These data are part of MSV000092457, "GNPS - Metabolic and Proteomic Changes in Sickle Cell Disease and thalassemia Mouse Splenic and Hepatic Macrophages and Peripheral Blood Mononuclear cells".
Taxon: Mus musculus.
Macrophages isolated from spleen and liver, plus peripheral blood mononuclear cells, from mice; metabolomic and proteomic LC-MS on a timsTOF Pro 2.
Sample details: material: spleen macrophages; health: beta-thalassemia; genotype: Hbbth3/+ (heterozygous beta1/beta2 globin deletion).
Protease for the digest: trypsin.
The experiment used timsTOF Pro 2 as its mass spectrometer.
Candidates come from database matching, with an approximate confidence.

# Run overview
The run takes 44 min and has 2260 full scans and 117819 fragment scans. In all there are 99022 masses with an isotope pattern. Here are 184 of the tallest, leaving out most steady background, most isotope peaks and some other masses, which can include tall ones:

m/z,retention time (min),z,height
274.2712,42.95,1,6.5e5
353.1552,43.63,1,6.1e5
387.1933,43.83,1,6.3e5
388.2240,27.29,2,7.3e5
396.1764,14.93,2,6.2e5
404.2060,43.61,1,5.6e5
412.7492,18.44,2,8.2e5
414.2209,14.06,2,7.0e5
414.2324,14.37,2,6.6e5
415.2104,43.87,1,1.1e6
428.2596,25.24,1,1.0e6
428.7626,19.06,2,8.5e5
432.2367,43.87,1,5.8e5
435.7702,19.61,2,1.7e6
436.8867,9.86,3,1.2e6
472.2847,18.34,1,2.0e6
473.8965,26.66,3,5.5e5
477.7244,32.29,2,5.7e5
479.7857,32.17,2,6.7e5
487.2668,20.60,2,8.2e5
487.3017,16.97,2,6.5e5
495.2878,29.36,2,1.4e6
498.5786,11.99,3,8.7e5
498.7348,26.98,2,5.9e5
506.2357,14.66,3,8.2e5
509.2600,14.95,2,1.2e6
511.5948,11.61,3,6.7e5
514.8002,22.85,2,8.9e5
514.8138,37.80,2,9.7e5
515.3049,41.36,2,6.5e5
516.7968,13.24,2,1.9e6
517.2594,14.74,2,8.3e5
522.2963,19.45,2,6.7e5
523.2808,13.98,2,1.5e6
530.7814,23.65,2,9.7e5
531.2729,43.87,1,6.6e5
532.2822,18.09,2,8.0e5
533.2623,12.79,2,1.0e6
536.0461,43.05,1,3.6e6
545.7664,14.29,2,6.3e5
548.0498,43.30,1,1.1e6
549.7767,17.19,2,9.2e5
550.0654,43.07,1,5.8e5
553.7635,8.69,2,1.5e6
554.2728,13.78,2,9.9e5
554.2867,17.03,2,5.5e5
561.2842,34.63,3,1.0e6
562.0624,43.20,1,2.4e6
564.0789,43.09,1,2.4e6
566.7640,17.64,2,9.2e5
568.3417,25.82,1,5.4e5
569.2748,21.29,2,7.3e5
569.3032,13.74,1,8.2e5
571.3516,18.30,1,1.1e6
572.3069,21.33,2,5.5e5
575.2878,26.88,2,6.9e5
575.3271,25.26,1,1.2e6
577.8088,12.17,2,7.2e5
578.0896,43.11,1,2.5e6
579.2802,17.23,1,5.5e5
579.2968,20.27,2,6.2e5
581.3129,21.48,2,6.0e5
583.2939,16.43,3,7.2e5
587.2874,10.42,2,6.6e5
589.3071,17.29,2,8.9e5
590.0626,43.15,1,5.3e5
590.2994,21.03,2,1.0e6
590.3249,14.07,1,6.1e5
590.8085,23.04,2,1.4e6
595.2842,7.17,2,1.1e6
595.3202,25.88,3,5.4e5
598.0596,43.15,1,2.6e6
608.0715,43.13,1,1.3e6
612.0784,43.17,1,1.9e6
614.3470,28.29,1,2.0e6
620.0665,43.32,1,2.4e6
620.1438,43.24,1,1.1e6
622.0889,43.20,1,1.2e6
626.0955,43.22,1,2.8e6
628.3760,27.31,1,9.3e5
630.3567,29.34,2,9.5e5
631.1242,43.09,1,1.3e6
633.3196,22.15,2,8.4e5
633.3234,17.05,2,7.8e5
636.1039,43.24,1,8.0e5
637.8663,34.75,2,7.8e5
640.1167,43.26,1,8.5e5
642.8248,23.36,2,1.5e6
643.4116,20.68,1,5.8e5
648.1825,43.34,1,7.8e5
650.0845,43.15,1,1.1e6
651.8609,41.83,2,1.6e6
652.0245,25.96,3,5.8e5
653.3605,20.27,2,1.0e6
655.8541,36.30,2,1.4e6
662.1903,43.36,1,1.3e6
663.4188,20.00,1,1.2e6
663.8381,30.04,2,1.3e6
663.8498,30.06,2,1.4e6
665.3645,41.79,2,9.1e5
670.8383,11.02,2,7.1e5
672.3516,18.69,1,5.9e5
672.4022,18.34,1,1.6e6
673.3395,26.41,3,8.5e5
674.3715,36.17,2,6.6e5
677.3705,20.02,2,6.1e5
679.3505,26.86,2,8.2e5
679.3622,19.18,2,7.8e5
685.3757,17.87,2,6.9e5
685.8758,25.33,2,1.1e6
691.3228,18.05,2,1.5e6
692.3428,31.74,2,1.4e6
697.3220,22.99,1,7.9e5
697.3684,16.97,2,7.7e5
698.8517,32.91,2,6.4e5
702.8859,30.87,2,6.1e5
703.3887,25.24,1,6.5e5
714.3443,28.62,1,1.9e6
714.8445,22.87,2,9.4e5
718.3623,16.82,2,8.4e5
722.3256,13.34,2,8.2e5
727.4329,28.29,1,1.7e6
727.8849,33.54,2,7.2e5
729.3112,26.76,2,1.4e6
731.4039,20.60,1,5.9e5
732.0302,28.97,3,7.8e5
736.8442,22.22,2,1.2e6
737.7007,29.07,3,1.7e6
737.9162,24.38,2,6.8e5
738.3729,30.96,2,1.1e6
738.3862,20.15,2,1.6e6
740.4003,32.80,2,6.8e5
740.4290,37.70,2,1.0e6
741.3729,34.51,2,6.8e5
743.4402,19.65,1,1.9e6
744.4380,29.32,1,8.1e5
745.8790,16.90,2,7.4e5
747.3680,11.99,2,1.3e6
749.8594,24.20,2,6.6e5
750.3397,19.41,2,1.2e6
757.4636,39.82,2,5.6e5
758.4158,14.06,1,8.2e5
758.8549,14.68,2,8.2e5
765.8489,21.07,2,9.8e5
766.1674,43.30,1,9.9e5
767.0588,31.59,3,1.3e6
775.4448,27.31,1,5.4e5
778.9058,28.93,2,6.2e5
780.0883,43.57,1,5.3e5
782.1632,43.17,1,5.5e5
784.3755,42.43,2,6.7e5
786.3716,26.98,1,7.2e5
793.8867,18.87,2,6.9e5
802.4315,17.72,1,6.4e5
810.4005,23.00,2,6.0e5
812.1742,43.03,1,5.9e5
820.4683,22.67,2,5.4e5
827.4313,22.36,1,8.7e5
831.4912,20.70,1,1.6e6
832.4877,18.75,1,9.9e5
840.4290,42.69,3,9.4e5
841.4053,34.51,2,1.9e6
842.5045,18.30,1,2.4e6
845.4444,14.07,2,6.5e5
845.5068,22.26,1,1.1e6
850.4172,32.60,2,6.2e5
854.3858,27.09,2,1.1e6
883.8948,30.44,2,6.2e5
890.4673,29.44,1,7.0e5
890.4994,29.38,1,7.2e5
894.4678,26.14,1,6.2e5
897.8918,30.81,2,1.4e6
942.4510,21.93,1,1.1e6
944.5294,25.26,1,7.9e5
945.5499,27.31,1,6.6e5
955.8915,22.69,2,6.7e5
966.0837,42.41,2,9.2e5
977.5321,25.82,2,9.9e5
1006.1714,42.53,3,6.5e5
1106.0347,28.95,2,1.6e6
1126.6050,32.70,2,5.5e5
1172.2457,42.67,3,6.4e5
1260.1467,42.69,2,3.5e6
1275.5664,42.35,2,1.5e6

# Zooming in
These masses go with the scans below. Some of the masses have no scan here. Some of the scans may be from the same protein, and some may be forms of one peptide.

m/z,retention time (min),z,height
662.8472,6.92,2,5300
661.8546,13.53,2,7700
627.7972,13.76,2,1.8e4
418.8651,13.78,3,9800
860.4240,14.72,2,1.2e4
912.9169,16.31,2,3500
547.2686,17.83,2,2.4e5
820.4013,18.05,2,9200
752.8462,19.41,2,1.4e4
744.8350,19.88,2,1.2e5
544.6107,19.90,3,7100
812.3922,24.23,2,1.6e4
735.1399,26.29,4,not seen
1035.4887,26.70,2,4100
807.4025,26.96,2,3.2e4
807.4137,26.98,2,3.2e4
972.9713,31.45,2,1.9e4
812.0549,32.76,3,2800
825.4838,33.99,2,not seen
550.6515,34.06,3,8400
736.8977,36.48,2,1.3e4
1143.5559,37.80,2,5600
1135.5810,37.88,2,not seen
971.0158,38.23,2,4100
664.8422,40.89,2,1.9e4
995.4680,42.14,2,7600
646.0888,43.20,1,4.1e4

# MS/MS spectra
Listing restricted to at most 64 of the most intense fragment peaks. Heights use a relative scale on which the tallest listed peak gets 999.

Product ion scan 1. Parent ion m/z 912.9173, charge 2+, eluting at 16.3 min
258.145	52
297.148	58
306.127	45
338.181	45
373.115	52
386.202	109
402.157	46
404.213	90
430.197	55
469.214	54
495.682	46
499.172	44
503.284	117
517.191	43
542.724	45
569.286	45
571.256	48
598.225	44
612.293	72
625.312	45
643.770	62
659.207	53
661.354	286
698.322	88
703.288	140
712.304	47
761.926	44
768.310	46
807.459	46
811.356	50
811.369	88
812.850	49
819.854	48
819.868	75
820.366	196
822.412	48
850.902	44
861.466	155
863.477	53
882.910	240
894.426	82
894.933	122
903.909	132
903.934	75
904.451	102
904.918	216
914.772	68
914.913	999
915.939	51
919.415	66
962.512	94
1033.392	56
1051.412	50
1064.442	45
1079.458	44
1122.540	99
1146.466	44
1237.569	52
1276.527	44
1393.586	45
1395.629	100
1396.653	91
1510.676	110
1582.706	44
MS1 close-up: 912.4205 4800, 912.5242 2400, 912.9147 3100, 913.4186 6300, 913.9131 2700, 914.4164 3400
Hits:
1) SVGADGTDC[Carbamidomethyl]TSIGTVEQK [secure]
From: Death-inducer obliterator 1 (Dido1, Q8C9B9)
Explained peaks: 258.145 is y2-NH3; 386.202 is y3-H2O; 404.213 is y3; 430.197 is b5; 503.284 is y4; 661.354 is y6; 698.322 is y13++; 703.288 is b8; 811.356 is y16-NH3++; 819.868 is y16++; 861.466 is y8; 903.909 is parent-H2O++; 962.512 is y9; 1033.392 is b11-H2O; 1051.412 is b11; 1122.540 is y10; 1146.466 is b12-H2O; 1237.569 is y11; 1395.629 is y13; 1510.676 is y14

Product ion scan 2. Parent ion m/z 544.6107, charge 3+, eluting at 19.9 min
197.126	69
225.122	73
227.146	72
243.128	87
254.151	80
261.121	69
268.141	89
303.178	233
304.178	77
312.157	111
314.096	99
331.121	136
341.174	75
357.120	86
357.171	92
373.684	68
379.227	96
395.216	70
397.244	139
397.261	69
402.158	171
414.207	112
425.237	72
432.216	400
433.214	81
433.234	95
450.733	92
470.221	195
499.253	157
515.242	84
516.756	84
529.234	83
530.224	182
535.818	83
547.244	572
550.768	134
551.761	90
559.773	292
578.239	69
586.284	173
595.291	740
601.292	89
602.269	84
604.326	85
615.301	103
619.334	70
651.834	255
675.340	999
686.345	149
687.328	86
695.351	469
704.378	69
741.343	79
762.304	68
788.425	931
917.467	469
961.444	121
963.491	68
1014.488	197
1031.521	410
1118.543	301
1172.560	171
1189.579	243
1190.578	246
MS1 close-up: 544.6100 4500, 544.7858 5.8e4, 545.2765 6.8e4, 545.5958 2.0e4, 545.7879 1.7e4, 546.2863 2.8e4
Hits:
1) ELSLASNELKDEGAR [secure]
From: Ribonuclease inhibitor (Rnh1, Q91VI7)
Explained peaks: 225.122 is b2-H2O; 303.178 is y3; 312.157 is b3-H2O; 414.207 is y4-H2O; 425.237 is b4-H2O; 432.216 is y4; 529.234 is y5-H2O; 530.224 is y5-NH3; 547.244 is y5; 550.768 is y10-H2O++; 559.773 is y10++; 586.284 is y11-H2O++; 595.291 is y11++; 651.834 is y12++; 675.340 is y6; 686.345 is y13-H2O++; 695.351 is y13++; 788.425 is y7; 917.467 is y8; 1014.488 is y9-NH3; 1031.521 is y9; 1118.543 is y10; 1172.560 is y11-NH3; 1189.579 is y11; 1190.578 is y11 iso1

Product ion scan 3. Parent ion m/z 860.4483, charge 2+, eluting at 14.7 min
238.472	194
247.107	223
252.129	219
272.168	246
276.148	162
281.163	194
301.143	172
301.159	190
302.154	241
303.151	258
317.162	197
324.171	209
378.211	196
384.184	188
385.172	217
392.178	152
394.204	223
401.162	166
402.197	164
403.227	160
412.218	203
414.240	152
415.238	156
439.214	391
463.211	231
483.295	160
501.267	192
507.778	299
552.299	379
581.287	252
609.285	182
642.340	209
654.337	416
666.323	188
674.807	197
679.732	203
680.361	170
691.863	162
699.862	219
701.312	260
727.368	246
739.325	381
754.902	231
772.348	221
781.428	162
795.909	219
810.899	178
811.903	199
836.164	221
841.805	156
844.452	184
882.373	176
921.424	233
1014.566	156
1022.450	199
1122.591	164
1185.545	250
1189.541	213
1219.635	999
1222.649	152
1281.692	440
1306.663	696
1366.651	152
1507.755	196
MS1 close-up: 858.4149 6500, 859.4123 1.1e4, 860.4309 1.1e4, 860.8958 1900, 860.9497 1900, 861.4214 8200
Hits:
1) VNSLSPADKQQIYEK [probable]
From: Presequence protease, mitochondrial (Pitrm1, Q8K411)
Explained peaks: 402.197 is int(NSLS); 412.218 is int(PADK); 414.240 is b4; 439.214 is y3; 501.267 is b5; 552.299 is y4; 581.287 is b6-NH3; 680.361 is y5; 1122.591 is y9; 1219.635 is y10; 1281.692 is b12; 1306.663 is y11

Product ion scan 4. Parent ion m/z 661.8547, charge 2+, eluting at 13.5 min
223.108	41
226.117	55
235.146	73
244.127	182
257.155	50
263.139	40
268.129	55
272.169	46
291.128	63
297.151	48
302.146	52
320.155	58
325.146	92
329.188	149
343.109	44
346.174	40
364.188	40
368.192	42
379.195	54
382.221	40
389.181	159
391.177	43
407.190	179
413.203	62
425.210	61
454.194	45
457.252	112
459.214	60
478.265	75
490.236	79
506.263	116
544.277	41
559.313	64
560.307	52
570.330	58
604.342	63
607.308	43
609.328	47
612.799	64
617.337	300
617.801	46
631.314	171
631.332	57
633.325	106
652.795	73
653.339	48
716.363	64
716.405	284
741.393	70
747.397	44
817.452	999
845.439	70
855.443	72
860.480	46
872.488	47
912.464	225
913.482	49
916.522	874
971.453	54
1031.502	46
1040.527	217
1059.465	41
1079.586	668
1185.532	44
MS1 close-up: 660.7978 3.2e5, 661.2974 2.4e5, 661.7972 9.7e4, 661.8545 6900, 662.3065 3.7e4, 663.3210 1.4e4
Hits:
1) DKYVTVQNTVR [secure]
From: Acyl-coenzyme A thioesterase 9, mitochondrial (Acot9, Q9R0X4) (or a close relative)
Explained peaks: 226.117 is b2-H2O; 235.146 is int(YV-CO); 244.127 is b2; 263.139 is int(YV); 346.174 is int(YVT-H2O); 364.188 is int(YVT); 379.195 is a3; 389.181 is b3-H2O; 407.190 is b3; 478.265 is a4; 506.263 is b4; 604.342 is y10++; 607.308 is b5; 617.337 is y5; 653.339 is parent-NH3++; 716.405 is y6; 817.452 is y7; 916.522 is y8; 1031.502 is b9-H2O; 1079.586 is y9
Likely also present: GNLGAGNGNLQGPR (2+, m/z 662.84): 457.252 is y4; 855.443 is y8; 912.464 is y9; 1040.527 is y11

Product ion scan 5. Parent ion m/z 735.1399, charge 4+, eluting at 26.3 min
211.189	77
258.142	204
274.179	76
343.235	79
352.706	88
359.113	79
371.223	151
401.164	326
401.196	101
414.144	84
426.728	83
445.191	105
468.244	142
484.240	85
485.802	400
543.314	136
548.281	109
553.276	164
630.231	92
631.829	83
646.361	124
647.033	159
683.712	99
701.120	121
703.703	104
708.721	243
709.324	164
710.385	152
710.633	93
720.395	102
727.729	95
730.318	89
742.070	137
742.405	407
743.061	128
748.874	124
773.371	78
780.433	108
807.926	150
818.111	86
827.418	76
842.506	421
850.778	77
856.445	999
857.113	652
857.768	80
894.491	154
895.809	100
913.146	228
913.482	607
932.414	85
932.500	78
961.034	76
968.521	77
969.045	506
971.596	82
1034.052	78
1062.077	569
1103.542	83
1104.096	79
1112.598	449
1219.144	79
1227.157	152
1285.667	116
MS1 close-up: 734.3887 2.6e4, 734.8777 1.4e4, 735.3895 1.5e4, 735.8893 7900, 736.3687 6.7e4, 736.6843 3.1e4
Hits:
1) TVGIDDLTGEPLIQREDDKPETVIKR [probable]
From: GTP:AMP phosphotransferase AK3, mitochondrial (Ak3, Q9WTP7)
Explained peaks: 258.142 is b3; 343.235 is a4; 371.223 is b4; 401.164 is int(GIDD); 445.191 is int(DDLT); 468.244 is b5-H2O; 485.802 is y8++; 543.314 is y9++; 646.361 is y16+++; 742.070 is y19+++; 818.111 is y21+++; 842.506 is y7; 856.445 is y22+++; 913.146 is y24+++; 913.482 is y24+++ iso1; 969.045 is y16++; 1062.077 is y18++; 1104.096 is y19-NH3++; 1112.598 is y19++

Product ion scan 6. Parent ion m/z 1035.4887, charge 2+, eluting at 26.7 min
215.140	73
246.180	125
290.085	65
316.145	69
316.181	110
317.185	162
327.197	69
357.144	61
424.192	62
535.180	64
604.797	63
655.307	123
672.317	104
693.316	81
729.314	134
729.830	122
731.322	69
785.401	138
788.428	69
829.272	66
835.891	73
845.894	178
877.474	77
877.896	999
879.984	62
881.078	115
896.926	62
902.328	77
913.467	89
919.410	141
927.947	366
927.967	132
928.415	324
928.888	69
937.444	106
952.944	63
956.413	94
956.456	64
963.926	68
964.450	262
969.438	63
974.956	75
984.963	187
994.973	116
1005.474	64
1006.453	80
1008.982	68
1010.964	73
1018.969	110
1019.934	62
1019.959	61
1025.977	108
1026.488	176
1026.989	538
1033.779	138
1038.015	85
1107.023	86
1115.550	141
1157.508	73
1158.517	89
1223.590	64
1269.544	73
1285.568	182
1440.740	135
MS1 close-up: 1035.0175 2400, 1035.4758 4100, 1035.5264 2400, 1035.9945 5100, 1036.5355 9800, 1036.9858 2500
Hits:
1) TLTPSGDLQETFSGM[Oxidation]DQVK [probable]
From: Presequence protease, mitochondrial (Pitrm1, Q8K411)
Explained peaks: 215.140 is b2; 246.180 is y2; 316.181 is b3; 672.317 is b7; 693.316 is y6; 785.401 is b8; 845.894 is y16-CH4SO++; 877.896 is y16++; 913.467 is b9; 919.410 is y17-H2O++; 928.415 is y17++; 984.963 is y18++; 1026.488 is parent-H2O++; 1157.508 is y10; 1158.517 is y10 iso1; 1285.568 is y11

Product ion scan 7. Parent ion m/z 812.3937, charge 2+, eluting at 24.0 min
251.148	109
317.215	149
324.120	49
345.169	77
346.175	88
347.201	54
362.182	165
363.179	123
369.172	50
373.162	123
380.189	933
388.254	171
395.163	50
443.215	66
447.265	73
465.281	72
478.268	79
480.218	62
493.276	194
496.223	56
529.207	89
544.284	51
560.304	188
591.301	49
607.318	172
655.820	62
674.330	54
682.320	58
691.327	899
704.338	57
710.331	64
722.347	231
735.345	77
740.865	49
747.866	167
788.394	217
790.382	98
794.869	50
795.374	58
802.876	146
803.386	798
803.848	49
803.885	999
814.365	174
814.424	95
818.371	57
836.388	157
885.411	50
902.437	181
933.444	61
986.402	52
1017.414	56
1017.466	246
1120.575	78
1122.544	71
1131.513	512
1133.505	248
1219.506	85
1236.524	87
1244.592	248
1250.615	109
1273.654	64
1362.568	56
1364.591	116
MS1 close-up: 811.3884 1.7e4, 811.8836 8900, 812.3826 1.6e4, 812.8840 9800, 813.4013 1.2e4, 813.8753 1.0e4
Hits:
1) ELHLNDNPMGDAGLK [secure]
From: Ribonuclease inhibitor (Rnh1, Q91VI7)
Explained peaks: 251.148 is int(LH); 317.215 is y3; 346.175 is y7++; 362.182 is b3-H2O; 380.189 is b3; 388.254 is y4; 443.215 is y9-NH3++; 465.281 is a4; 480.218 is int(HLND); 493.276 is b4; 529.207 is int(PMGDAG); 560.304 is y6; 607.318 is b5; 682.320 is y13-H2O++; 691.327 is y13++; 704.338 is b6-H2O; 722.347 is b6; 747.866 is y14++; 788.394 is y8; 803.386 is parent-H2O++; 803.885 is parent-NH3++; 818.371 is b7-H2O; 836.388 is b7; 885.411 is y9-NH3; 902.437 is y9; 933.444 is b8; 1017.466 is y10; 1131.513 is y11; 1219.506 is b11-NH3; 1236.524 is b11; 1244.592 is y12; 1364.591 is b13

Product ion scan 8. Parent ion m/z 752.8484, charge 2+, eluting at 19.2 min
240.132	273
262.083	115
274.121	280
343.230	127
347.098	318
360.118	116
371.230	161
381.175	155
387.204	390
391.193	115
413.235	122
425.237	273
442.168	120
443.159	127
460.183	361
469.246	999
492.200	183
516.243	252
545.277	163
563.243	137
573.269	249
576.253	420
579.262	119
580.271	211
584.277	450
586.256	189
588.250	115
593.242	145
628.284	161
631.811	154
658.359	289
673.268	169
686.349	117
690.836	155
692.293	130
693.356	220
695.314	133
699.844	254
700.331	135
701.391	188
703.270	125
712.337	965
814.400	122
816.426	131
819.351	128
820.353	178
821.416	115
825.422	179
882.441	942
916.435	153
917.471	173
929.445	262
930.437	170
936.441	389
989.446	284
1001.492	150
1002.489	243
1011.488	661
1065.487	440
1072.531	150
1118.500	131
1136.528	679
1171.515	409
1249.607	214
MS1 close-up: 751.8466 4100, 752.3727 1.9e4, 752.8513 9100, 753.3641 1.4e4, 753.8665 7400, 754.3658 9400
Hits:
1) LLC[Carbamidomethyl]EGLQDP[Oxidation]QC[Carbamidomethyl]R [uncertain]
From: Ribonuclease inhibitor (Rnh1, Q91VI7), if the peptide is right
Explained peaks: 387.204 is b3; 516.243 is b4; 545.277 is a5; 573.269 is b5; 576.253 is y4; 658.359 is a6; 673.268 is y5-H2O; 686.349 is b6; 814.400 is b7; 819.351 is y6; 929.445 is b8; 989.446 is y8; 1118.500 is y9

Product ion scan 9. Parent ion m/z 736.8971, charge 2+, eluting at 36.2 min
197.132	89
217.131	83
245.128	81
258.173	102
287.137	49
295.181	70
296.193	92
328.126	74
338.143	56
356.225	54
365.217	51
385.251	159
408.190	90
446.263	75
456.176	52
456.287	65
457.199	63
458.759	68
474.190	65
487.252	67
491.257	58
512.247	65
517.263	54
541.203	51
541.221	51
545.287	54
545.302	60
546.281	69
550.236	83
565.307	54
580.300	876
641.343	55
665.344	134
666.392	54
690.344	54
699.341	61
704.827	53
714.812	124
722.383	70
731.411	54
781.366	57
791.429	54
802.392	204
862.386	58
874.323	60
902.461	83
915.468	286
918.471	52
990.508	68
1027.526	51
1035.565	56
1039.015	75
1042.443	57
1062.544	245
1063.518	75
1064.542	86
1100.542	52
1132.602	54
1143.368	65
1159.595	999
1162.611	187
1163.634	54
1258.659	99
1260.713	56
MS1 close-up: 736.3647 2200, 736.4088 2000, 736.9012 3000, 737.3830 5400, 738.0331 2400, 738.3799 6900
Hits:
1) ITVPFLEQC[Carbamidomethyl]PIR [secure]
From: Prolyl endopeptidase (Prep, Q9QUR6)
Explained peaks: 245.128 is int(PF); 296.193 is b3-H2O; 385.251 is y3; 487.252 is int(PFLE); 545.287 is y4; 580.300 is y9++; 802.392 is y6; 915.468 is y7; 1062.544 is y8; 1159.595 is y9; 1258.659 is y10

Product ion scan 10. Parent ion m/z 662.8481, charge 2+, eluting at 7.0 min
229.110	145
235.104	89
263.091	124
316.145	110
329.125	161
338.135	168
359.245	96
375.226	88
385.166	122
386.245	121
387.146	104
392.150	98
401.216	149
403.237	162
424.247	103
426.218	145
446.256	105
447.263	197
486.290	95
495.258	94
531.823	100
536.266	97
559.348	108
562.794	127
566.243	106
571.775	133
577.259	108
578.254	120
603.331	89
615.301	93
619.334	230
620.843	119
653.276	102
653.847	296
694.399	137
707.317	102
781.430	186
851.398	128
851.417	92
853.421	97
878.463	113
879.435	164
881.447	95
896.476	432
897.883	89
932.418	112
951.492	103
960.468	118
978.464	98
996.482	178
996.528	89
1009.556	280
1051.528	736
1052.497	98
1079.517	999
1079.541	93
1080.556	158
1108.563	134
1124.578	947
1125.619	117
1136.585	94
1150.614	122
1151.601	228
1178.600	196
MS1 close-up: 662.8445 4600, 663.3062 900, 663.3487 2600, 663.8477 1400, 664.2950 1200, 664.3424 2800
Hits:
1) HQQLSGDLAVEK [probable]
From: Microtubule-associated serine/threonine-protein kinase 1 (Mast1, Q9R1L5)
Explained peaks: 375.226 is y3; 559.348 is y5; 653.847 is parent-H2O++; 879.435 is b8

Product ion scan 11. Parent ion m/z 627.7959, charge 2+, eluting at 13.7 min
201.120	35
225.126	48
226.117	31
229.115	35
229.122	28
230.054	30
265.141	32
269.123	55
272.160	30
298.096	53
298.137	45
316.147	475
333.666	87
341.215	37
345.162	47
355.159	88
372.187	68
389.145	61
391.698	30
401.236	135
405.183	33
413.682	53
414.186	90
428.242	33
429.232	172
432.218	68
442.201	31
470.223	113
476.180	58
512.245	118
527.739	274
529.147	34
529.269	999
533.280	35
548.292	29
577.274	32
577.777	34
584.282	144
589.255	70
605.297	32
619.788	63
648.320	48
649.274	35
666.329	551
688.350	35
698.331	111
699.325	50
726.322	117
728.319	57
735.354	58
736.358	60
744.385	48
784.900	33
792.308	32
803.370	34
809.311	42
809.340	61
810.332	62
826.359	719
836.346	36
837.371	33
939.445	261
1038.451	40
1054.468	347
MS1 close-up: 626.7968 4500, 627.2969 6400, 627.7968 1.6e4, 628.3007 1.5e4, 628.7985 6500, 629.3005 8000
Hits:
1) SLDIC[Carbamidomethyl]HPQER [secure]
From: Acyl-coenzyme A thioesterase 9, mitochondrial (Acot9, Q9R0X4) (or a close relative)
Explained peaks: 201.120 is b2; 226.117 is int(PQ); 298.096 is int(C[Carbamidomethyl]H); 298.137 is b3-H2O; 316.147 is b3; 333.666 is y5++; 355.159 is int(PQE); 389.145 is int(DIC[Carbamidomethyl]); 401.236 is a4; 413.682 is y6++; 429.232 is b4; 432.218 is y3; 470.223 is y7++; 512.245 is y4-NH3; 527.739 is y8++; 529.269 is y4; 584.282 is y9++; 589.255 is b5; 648.320 is y5-H2O; 666.329 is y5; 726.322 is b6; 809.340 is y6-NH3; 826.359 is y6; 939.445 is y7; 1054.468 is y8

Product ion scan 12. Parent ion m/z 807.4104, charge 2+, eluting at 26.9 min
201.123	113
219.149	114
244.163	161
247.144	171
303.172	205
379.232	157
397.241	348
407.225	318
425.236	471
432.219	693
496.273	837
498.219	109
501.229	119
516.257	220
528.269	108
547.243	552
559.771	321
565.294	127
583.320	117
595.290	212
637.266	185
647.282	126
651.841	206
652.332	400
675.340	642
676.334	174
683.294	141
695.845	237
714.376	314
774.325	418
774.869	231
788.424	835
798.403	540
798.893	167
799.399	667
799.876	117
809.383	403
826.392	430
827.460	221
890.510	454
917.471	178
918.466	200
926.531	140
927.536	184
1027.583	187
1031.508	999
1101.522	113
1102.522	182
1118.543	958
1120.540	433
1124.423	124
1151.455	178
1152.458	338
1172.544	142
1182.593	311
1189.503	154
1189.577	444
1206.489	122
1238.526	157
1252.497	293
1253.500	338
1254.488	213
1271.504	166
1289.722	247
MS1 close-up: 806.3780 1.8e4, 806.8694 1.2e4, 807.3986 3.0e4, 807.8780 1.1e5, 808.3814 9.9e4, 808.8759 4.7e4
Relative to scan 2, the neutral mass is about 18.00 Da lighter. Shared peaks include scan 2's y7, y8, y9, y10, y10++, y11, y11++ and y12++.
Hits:
1) [Glu->pyro-Glu]-ELSLASNELKDEGAR [favoured]
From: Ribonuclease inhibitor (Rnh1, Q91VI7), if the peptide is right
Explained peaks: 201.123 is int(LS); 303.172 is y3; 397.241 is a4; 407.225 is b4-H2O; 425.236 is b4; 432.219 is y4; 496.273 is b5; 516.257 is y9++; 547.243 is y5; 559.771 is y10++; 565.294 is b6-H2O; 595.290 is y11++; 651.841 is y12++; 675.340 is y6; 676.334 is b13-NH3++; 788.424 is y7; 798.403 is parent-H2O++; 798.893 is parent-NH3++; 826.392 is b8; 917.471 is y8; 918.466 is y8 iso1; 1031.508 is y9; 1101.522 is y10-NH3; 1118.543 is y10; 1172.544 is y11-NH3; 1182.593 is b11; 1189.577 is y11

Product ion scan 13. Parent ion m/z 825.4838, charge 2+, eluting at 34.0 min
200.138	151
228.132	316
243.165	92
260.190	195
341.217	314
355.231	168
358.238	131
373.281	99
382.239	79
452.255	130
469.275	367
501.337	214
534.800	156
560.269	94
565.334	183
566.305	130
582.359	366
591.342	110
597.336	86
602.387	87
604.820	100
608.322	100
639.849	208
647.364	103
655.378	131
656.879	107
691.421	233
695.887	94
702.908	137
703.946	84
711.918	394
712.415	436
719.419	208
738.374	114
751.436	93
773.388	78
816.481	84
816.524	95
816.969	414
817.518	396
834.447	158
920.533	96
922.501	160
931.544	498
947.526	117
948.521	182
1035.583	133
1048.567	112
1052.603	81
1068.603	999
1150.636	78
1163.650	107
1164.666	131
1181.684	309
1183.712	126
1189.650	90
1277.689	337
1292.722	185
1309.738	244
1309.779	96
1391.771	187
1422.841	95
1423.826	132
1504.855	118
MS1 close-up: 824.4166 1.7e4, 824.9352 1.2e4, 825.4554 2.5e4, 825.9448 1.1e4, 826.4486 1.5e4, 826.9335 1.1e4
Hits:
1) NILQLHDLTTGALLK [secure]
From: Prolyl endopeptidase (Prep, Q9QUR6)
Explained peaks: 200.138 is a2; 228.132 is b2; 341.217 is b3; 355.231 is int(ILQ); 373.281 is y3; 452.255 is b4-NH3; 469.275 is b4; 501.337 is y5; 534.800 is y10++; 565.334 is b5-NH3; 566.305 is b10-H2O++; 582.359 is b5; 591.342 is y11++; 602.387 is y6; 655.378 is y12++; 691.421 is a6; 695.887 is b13++; 702.908 is y13-H2O++; 711.918 is y13++; 712.415 is y13++ iso1; 719.419 is b6; 816.481 is parent-H2O++; 816.524 is y8; 816.969 is parent-NH3++; 834.447 is b7; 931.544 is y9; 947.526 is b8; 1048.567 is b9; 1068.603 is y10; 1164.666 is y11-NH3; 1181.684 is y11; 1277.689 is b12; 1292.722 is y12-NH3; 1309.738 is y12; 1422.841 is y13

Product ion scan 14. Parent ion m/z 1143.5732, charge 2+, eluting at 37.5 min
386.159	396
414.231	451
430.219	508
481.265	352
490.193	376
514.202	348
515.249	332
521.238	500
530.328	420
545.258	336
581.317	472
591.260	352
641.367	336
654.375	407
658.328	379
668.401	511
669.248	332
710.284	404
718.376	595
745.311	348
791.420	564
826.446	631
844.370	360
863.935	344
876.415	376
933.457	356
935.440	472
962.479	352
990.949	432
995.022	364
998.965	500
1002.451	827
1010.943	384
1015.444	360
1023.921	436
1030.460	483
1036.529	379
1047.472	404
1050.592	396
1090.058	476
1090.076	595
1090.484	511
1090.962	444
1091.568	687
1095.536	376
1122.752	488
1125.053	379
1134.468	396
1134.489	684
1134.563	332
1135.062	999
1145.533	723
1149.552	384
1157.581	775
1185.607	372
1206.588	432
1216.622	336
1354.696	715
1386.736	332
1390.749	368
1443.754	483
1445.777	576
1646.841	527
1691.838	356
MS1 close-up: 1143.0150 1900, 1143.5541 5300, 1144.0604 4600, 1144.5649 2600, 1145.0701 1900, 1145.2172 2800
Hits: not identified

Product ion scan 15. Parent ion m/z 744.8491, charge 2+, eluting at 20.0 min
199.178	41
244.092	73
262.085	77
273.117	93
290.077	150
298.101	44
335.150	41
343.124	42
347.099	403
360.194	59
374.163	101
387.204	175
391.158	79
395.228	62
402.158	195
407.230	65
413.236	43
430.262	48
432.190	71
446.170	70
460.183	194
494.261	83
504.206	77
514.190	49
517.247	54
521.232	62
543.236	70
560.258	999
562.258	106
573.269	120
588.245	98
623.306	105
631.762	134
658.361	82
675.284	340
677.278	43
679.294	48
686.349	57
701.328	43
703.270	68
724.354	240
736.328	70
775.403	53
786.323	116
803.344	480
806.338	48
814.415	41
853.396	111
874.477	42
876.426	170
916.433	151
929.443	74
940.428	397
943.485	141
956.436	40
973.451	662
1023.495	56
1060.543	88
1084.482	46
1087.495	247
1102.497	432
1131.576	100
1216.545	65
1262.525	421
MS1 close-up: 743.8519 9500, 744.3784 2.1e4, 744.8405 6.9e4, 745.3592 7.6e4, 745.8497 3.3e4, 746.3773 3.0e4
Hits:
1) LLC[Carbamidomethyl]EGLQDPQC[Carbamidomethyl]R [secure]
From: Ribonuclease inhibitor (Rnh1, Q91VI7)
Explained peaks: 199.178 is a2; 244.092 is int(QD); 335.150 is y2; 347.099 is int(C[Carbamidomethyl]EG); 387.204 is b3; 460.183 is int(LC[Carbamidomethyl]EG); 543.236 is y4-NH3; 560.258 is y4; 573.269 is b5; 631.762 is y10++; 658.361 is a6; 675.284 is y5; 679.294 is y11-H2O++; 686.349 is b6; 736.328 is parent-NH3++; 786.323 is y6-NH3; 803.344 is y6; 814.415 is b7; 916.433 is y7; 929.443 is b8; 956.436 is y8-NH3; 973.451 is y8; 1084.482 is y9-H2O; 1102.497 is y9; 1262.525 is y10
Likely also present: SANEFSETESM[Oxidation]LK (2+, m/z 744.83): 273.117 is b3; 402.158 is b4; 407.230 is y3; 494.261 is y4; 623.306 is y5; 724.354 is y6; 853.396 is y7; 940.428 is y8; 1087.495 is y9; 1216.545 is y10

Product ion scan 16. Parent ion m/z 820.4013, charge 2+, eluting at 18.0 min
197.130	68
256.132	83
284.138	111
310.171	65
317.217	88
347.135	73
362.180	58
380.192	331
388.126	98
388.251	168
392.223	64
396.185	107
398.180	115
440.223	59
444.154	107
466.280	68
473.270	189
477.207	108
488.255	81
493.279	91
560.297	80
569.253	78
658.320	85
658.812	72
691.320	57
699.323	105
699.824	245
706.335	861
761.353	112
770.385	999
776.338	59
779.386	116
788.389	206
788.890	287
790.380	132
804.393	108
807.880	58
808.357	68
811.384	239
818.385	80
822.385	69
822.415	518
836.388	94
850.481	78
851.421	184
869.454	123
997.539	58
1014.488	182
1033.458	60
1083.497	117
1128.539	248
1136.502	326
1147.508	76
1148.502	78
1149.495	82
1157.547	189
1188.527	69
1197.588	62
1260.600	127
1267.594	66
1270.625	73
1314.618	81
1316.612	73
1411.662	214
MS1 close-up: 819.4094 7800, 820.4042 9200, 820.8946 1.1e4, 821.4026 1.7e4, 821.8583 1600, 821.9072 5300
Against scan 7, this peptide measures about 16.02 Da heavier. Recurring here: scan 7's b3, b4, b7, y3, y4 and y6. Moved by the same mass, divided by the ion's charge: scan 7's y8 to 804.393, y10 to 1033.458, y11 to 1147.508, y12 to 1260.600, y13++ to 699.323.
Hits:
1) ELHLNDNPM[Oxidation]GDAGLK [probable]
From: Ribonuclease inhibitor (Rnh1, Q91VI7)
Explained peaks: 317.217 is y3; 362.180 is b3-H2O; 380.192 is b3; 388.251 is y4; 493.279 is b4; 560.297 is y6; 569.253 is b10++; 699.323 is y13++; 788.389 is parent-CH4SO++; 788.890 is parent-CH4SO++ iso1; 804.393 is y8; 811.384 is parent-H2O++; 818.385 is b7-H2O; 836.388 is b7; 1033.458 is y10; 1083.497 is y11-CH4SO; 1147.508 is y11; 1148.502 is y11 iso1; 1188.527 is b11-CH4SO; 1260.600 is y12
Likely also present: TKPWNYTYNPQTK (2+, m/z 820.91): 473.270 is y4; 851.421 is y7; 1014.488 is y8; 1411.662 is y11

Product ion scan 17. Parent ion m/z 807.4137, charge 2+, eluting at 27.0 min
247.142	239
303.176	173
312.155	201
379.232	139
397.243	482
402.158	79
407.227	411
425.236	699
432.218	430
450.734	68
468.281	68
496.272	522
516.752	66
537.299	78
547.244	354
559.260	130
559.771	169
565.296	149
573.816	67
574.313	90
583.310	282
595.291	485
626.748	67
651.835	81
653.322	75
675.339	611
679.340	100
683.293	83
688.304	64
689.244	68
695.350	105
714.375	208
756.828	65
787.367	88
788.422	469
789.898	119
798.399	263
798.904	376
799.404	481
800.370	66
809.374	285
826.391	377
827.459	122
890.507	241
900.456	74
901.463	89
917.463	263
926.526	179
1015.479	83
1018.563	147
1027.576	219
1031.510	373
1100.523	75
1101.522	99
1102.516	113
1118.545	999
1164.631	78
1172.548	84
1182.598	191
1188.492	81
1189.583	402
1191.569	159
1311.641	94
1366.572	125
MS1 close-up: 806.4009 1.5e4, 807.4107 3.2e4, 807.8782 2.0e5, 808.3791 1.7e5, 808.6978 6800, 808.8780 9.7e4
Relative to scan 2, this peptide measures about 18.00 Da lighter. Shared peaks include scan 2's y8, y9, y10, y10++, y11, y11++, y12++ and y13++.
Hits:
1) [Glu->pyro-Glu]-ELSLASNELKDEGAR [favoured]
From: Ribonuclease inhibitor (Rnh1, Q91VI7), if the peptide is right
Explained peaks: 303.176 is y3; 312.155 is b3; 397.243 is a4; 402.158 is int(ASNE); 407.227 is b4-H2O; 425.236 is b4; 432.218 is y4; 468.281 is a5; 496.272 is b5; 547.244 is y5; 559.771 is y10++; 565.296 is b6-H2O; 583.310 is b6; 595.291 is y11++; 651.835 is y12++; 675.339 is y6; 679.340 is b7-H2O; 695.350 is y13++; 788.422 is y7; 798.399 is parent-H2O++; 798.904 is parent-NH3++; 799.404 is parent-NH3++ iso1; 809.374 is b8-NH3; 826.391 is b8; 917.463 is y8; 1031.510 is y9; 1100.523 is y10-H2O; 1101.522 is y10-NH3; 1102.516 is y10-NH3 iso1; 1118.545 is y10; 1172.548 is y11-NH3; 1182.598 is b11; 1189.583 is y11; 1311.641 is b12

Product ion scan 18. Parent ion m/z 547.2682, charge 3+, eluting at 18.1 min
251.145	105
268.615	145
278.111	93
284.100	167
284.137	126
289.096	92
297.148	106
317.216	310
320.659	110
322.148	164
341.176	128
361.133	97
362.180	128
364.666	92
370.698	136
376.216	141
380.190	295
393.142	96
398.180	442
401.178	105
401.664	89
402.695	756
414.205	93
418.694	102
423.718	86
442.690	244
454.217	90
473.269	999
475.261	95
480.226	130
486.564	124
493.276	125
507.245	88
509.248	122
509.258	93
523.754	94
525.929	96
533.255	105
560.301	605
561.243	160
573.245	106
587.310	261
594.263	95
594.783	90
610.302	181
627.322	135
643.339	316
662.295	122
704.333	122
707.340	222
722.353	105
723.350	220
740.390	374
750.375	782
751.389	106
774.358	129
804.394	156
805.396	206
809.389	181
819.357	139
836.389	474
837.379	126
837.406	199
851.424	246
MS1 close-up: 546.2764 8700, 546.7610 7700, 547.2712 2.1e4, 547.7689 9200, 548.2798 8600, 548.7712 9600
Same neutral mass as scan 16, at another charge and at about the same time. Recurring here: scan 16's b3, b4, b7, y3, y6 and y8.
Hits:
1) ELHLNDNPM[Oxidation]GDAGLK [probable]
From: Ribonuclease inhibitor (Rnh1, Q91VI7)
Explained peaks: 317.216 is y3; 362.180 is b3-H2O; 370.698 is y8-CH4SO++; 380.190 is b3; 402.695 is y8++; 418.694 is b7++; 475.261 is b4-H2O; 493.276 is b4; 525.929 is parent-CH4SO+++; 560.301 is y6; 643.339 is y7-CH4SO; 662.295 is b12++; 704.333 is b6-H2O; 707.340 is y7; 722.353 is b6; 740.390 is y8-CH4SO; 804.394 is y8; 819.357 is b7-NH3; 836.389 is b7

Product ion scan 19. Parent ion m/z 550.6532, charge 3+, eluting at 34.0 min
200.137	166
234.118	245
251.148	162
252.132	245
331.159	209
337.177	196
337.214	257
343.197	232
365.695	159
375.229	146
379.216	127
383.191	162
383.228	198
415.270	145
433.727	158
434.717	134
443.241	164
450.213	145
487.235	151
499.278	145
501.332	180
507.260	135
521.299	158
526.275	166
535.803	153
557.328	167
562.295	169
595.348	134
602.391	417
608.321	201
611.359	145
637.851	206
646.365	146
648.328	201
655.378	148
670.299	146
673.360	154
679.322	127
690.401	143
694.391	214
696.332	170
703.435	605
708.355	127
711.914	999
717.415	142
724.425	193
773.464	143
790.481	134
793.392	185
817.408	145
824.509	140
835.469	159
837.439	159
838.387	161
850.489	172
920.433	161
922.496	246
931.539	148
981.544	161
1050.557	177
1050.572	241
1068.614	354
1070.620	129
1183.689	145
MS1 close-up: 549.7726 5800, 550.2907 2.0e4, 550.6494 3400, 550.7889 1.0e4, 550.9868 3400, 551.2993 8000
The same neutral mass as scan 13, at another charge and at about the same time. The peaks in common include that scan's y5, y6, y9, y10, y12++ and y13++.
Hits:
1) NILQLHDLTTGALLK [secure]
From: Prolyl endopeptidase (Prep, Q9QUR6)
Explained peaks: 200.137 is a2; 331.159 is int(TTGA); 343.197 is int(TGAL); 501.332 is y5; 602.391 is y6; 646.365 is y12-H2O++; 655.378 is y12++; 703.435 is y7; 711.914 is y13++; 817.408 is b7-NH3; 931.539 is y9; 1068.614 is y10

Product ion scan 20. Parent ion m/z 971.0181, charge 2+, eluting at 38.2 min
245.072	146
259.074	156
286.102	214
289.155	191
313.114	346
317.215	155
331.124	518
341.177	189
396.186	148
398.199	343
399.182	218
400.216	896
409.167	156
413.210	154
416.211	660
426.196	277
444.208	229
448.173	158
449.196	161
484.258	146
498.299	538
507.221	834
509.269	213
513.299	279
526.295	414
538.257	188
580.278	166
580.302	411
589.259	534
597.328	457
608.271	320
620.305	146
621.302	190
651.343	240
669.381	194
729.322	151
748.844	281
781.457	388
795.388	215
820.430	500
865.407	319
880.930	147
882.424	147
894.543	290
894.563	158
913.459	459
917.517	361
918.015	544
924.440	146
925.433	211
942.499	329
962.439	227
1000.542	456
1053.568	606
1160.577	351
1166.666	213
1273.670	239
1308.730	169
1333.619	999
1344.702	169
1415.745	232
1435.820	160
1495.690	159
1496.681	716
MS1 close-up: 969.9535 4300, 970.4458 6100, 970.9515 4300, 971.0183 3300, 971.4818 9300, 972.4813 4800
Hits:
1) LGNAGIAALC[Carbamidomethyl]PGLLLP[Oxidation]SC[Carbamidomethyl]K [outside chance]
From: Ribonuclease inhibitor (Rnh1, Q91VI7), if the peptide is right
Explained peaks: 396.186 is b5-NH3; 413.210 is b5; 498.299 is a6; 507.221 is y4; 509.269 is b6-NH3; 526.295 is b6; 580.302 is b7-NH3; 597.328 is b7; 620.305 is y5; 651.343 is b8-NH3; 781.457 is b9; 820.430 is y16-NH3++; 1000.542 is y9; 1160.577 is y10; 1273.670 is y11; 1344.702 is y12; 1415.745 is y13

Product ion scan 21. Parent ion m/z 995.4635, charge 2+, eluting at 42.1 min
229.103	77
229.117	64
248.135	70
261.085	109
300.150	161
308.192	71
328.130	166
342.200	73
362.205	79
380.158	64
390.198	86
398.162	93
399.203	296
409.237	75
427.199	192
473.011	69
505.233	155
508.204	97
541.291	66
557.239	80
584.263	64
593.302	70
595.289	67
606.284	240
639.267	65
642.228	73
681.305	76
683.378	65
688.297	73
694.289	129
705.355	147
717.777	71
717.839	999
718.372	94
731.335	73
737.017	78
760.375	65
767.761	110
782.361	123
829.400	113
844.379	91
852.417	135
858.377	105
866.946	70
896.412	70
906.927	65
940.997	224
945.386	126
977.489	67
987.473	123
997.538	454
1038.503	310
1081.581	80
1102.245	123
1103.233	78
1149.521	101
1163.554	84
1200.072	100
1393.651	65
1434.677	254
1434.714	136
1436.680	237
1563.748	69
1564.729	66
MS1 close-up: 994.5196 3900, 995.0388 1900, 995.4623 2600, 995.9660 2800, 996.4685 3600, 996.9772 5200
Hits:
1) C[Pyro-carbamidomethyl]IAVEPGNQWFVTGSADR [uncertain]
From: Pleiotropic regulator 1 (Plrg1, Q922V4), if the peptide is right
Explained peaks: 229.103 is a2; 328.130 is b3; 399.203 is a4; 427.199 is b4; 505.233 is y5; 606.284 is y6; 705.355 is y7; 717.839 is y13++; 782.361 is y14++; 852.417 is y8; 1038.503 is y9; 1149.521 is y10-NH3; 1434.677 is y13

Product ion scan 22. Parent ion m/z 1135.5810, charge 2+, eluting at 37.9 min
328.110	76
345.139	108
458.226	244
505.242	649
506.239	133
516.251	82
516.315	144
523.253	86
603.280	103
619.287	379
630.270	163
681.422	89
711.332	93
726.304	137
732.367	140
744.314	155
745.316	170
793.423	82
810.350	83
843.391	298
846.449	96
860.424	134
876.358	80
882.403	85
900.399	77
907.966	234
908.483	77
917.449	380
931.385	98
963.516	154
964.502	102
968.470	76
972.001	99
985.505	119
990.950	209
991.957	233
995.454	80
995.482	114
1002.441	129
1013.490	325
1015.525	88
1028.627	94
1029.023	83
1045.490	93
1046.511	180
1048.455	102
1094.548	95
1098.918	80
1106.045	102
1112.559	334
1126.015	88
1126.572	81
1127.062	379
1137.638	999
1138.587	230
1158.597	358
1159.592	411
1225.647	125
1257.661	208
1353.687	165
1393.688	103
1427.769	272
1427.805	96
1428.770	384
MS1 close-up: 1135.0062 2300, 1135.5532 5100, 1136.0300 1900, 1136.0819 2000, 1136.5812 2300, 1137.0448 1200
Hits:
1) TNELGDGGVGLVLQGLQNPTC[Carbamidomethyl]K [secure]
From: Ribonuclease inhibitor (Rnh1, Q91VI7)
Explained peaks: 328.110 is b3-NH3; 345.139 is b3; 458.226 is b4; 505.242 is y4; 619.287 is y5; 630.270 is b6; 726.304 is b8-H2O; 744.314 is b8; 843.391 is b9; 860.424 is y7; 882.403 is b10-H2O; 900.399 is b10; 917.449 is y8; 963.516 is y19++; 995.482 is b11-H2O; 1013.490 is b11; 1045.490 is y9; 1094.548 is b12-H2O; 1112.559 is b12; 1126.572 is parent-H2O++; 1127.062 is parent-NH3++; 1158.597 is y10; 1159.592 is y10 iso1; 1225.647 is b13; 1257.661 is y11; 1353.687 is b14; 1393.688 is b15-NH3; 1427.769 is y13; 1428.770 is y13 iso1

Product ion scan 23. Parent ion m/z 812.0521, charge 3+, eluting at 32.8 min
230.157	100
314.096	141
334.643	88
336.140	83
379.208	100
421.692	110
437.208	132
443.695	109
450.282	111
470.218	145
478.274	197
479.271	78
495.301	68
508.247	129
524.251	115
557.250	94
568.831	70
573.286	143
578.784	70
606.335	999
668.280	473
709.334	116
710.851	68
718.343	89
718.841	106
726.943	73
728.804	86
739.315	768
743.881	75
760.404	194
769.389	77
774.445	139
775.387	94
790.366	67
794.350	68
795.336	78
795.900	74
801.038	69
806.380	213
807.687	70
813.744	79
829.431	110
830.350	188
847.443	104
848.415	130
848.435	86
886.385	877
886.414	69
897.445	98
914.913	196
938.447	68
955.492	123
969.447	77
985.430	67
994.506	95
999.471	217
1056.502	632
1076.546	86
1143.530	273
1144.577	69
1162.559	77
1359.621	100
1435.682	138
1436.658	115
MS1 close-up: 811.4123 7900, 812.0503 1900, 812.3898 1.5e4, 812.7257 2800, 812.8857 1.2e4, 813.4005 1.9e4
Hits:
1) VHAAVQPGSLDSESGIFAC[Carbamidomethyl]AFDR [secure]
From: Pleiotropic regulator 1 (Plrg1, Q922V4)
Explained peaks: 334.643 is y5++; 379.208 is b4; 437.208 is y3; 443.695 is y7++; 450.282 is a5; 478.274 is b5; 508.247 is y4; 573.286 is b12-NH3++; 606.335 is b6; 668.280 is y5; 709.334 is b15-H2O++; 718.343 is b15++; 718.841 is b15++ iso1; 728.804 is y13-H2O++; 739.315 is y6; 760.404 is b8; 794.350 is y14++; 806.380 is parent-NH3+++; 829.431 is b9-H2O; 847.443 is b9; 848.415 is b17++; 886.385 is y7; 914.913 is y17++; 999.471 is y8; 1056.502 is y9; 1143.530 is y10; 1144.577 is b12-H2O; 1359.621 is y12; 1435.682 is b15

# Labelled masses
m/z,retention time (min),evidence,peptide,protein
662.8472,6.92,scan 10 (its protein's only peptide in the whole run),HQQLSGDLAVEK,Mast1 (rests on one peptide)
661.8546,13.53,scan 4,DKYVTVQNTVR,Acot9 (or a close relative)
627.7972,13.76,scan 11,SLDIC[Carbamidomethyl]HPQER,Acot9 (or a close relative)
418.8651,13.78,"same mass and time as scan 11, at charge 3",SLDIC[Carbamidomethyl]HPQER,Acot9 (or a close relative)
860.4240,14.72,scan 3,VNSLSPADKQQIYEK,Pitrm1
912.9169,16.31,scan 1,SVGADGTDC[Carbamidomethyl]TSIGTVEQK,Dido1
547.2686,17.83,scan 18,ELHLNDNPM[Oxidation]GDAGLK,Rnh1
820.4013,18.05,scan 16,ELHLNDNPM[Oxidation]GDAGLK,Rnh1
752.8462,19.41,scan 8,LLC[Carbamidomethyl]EGLQDP[Oxidation]QC[Carbamidomethyl]R (uncertain),"Rnh1, if the peptide is right"
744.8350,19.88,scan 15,LLC[Carbamidomethyl]EGLQDPQC[Carbamidomethyl]R,Rnh1
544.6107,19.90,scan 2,ELSLASNELKDEGAR,Rnh1
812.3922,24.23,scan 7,ELHLNDNPMGDAGLK,Rnh1
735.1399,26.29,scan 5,TVGIDDLTGEPLIQREDDKPETVIKR,Ak3
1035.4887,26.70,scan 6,TLTPSGDLQETFSGM[Oxidation]DQVK,Pitrm1
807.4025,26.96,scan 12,[Glu->pyro-Glu]-ELSLASNELKDEGAR (uncertain),"Rnh1, if the peptide is right"
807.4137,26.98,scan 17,[Glu->pyro-Glu]-ELSLASNELKDEGAR (uncertain),"Rnh1, if the peptide is right"
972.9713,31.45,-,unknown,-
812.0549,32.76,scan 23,VHAAVQPGSLDSESGIFAC[Carbamidomethyl]AFDR,Plrg1
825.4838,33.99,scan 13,NILQLHDLTTGALLK,Prep
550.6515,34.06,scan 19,NILQLHDLTTGALLK,Prep
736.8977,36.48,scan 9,ITVPFLEQC[Carbamidomethyl]PIR,Prep
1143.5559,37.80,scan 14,unknown,-
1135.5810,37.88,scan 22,TNELGDGGVGLVLQGLQNPTC[Carbamidomethyl]K,Rnh1
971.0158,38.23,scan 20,LGNAGIAALC[Carbamidomethyl]PGLLLP[Oxidation]SC[Carbamidomethyl]K (only a guess),"Rnh1, if the peptide is right"
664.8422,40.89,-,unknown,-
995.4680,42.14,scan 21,C[Pyro-carbamidomethyl]IAVEPGNQWFVTGSADR (only a guess),"Plrg1, if the peptide is right"
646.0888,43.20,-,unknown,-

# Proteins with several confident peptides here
- Scans 2, 7, 15, 16, 18 and 22: 4 peptides of Ribonuclease inhibitor (Rnh1, Q91VI7). These scans cover residues 60-81, 112-138 and 283-297 of its 456 residues. Scans 8, 12, 17 and 20 may belong here too.
- Scans 3 and 6: 2 peptides of Presequence protease, mitochondrial (Pitrm1, Q8K411). These scans cover residues 526-540 and 729-747 of its 1036 residues.
- Scans 4 and 11: 2 peptides of Acyl-coenzyme A thioesterase 9, mitochondrial (Acot9, Q9R0X4). These scans cover residues 101-111 and 295-304 of its 439 residues. Each could also come from a close relative.
- Scans 9, 13 and 19: 2 peptides of Prolyl endopeptidase (Prep, Q9QUR6). These scans cover residues 49-60 and 359-373 of its 710 residues.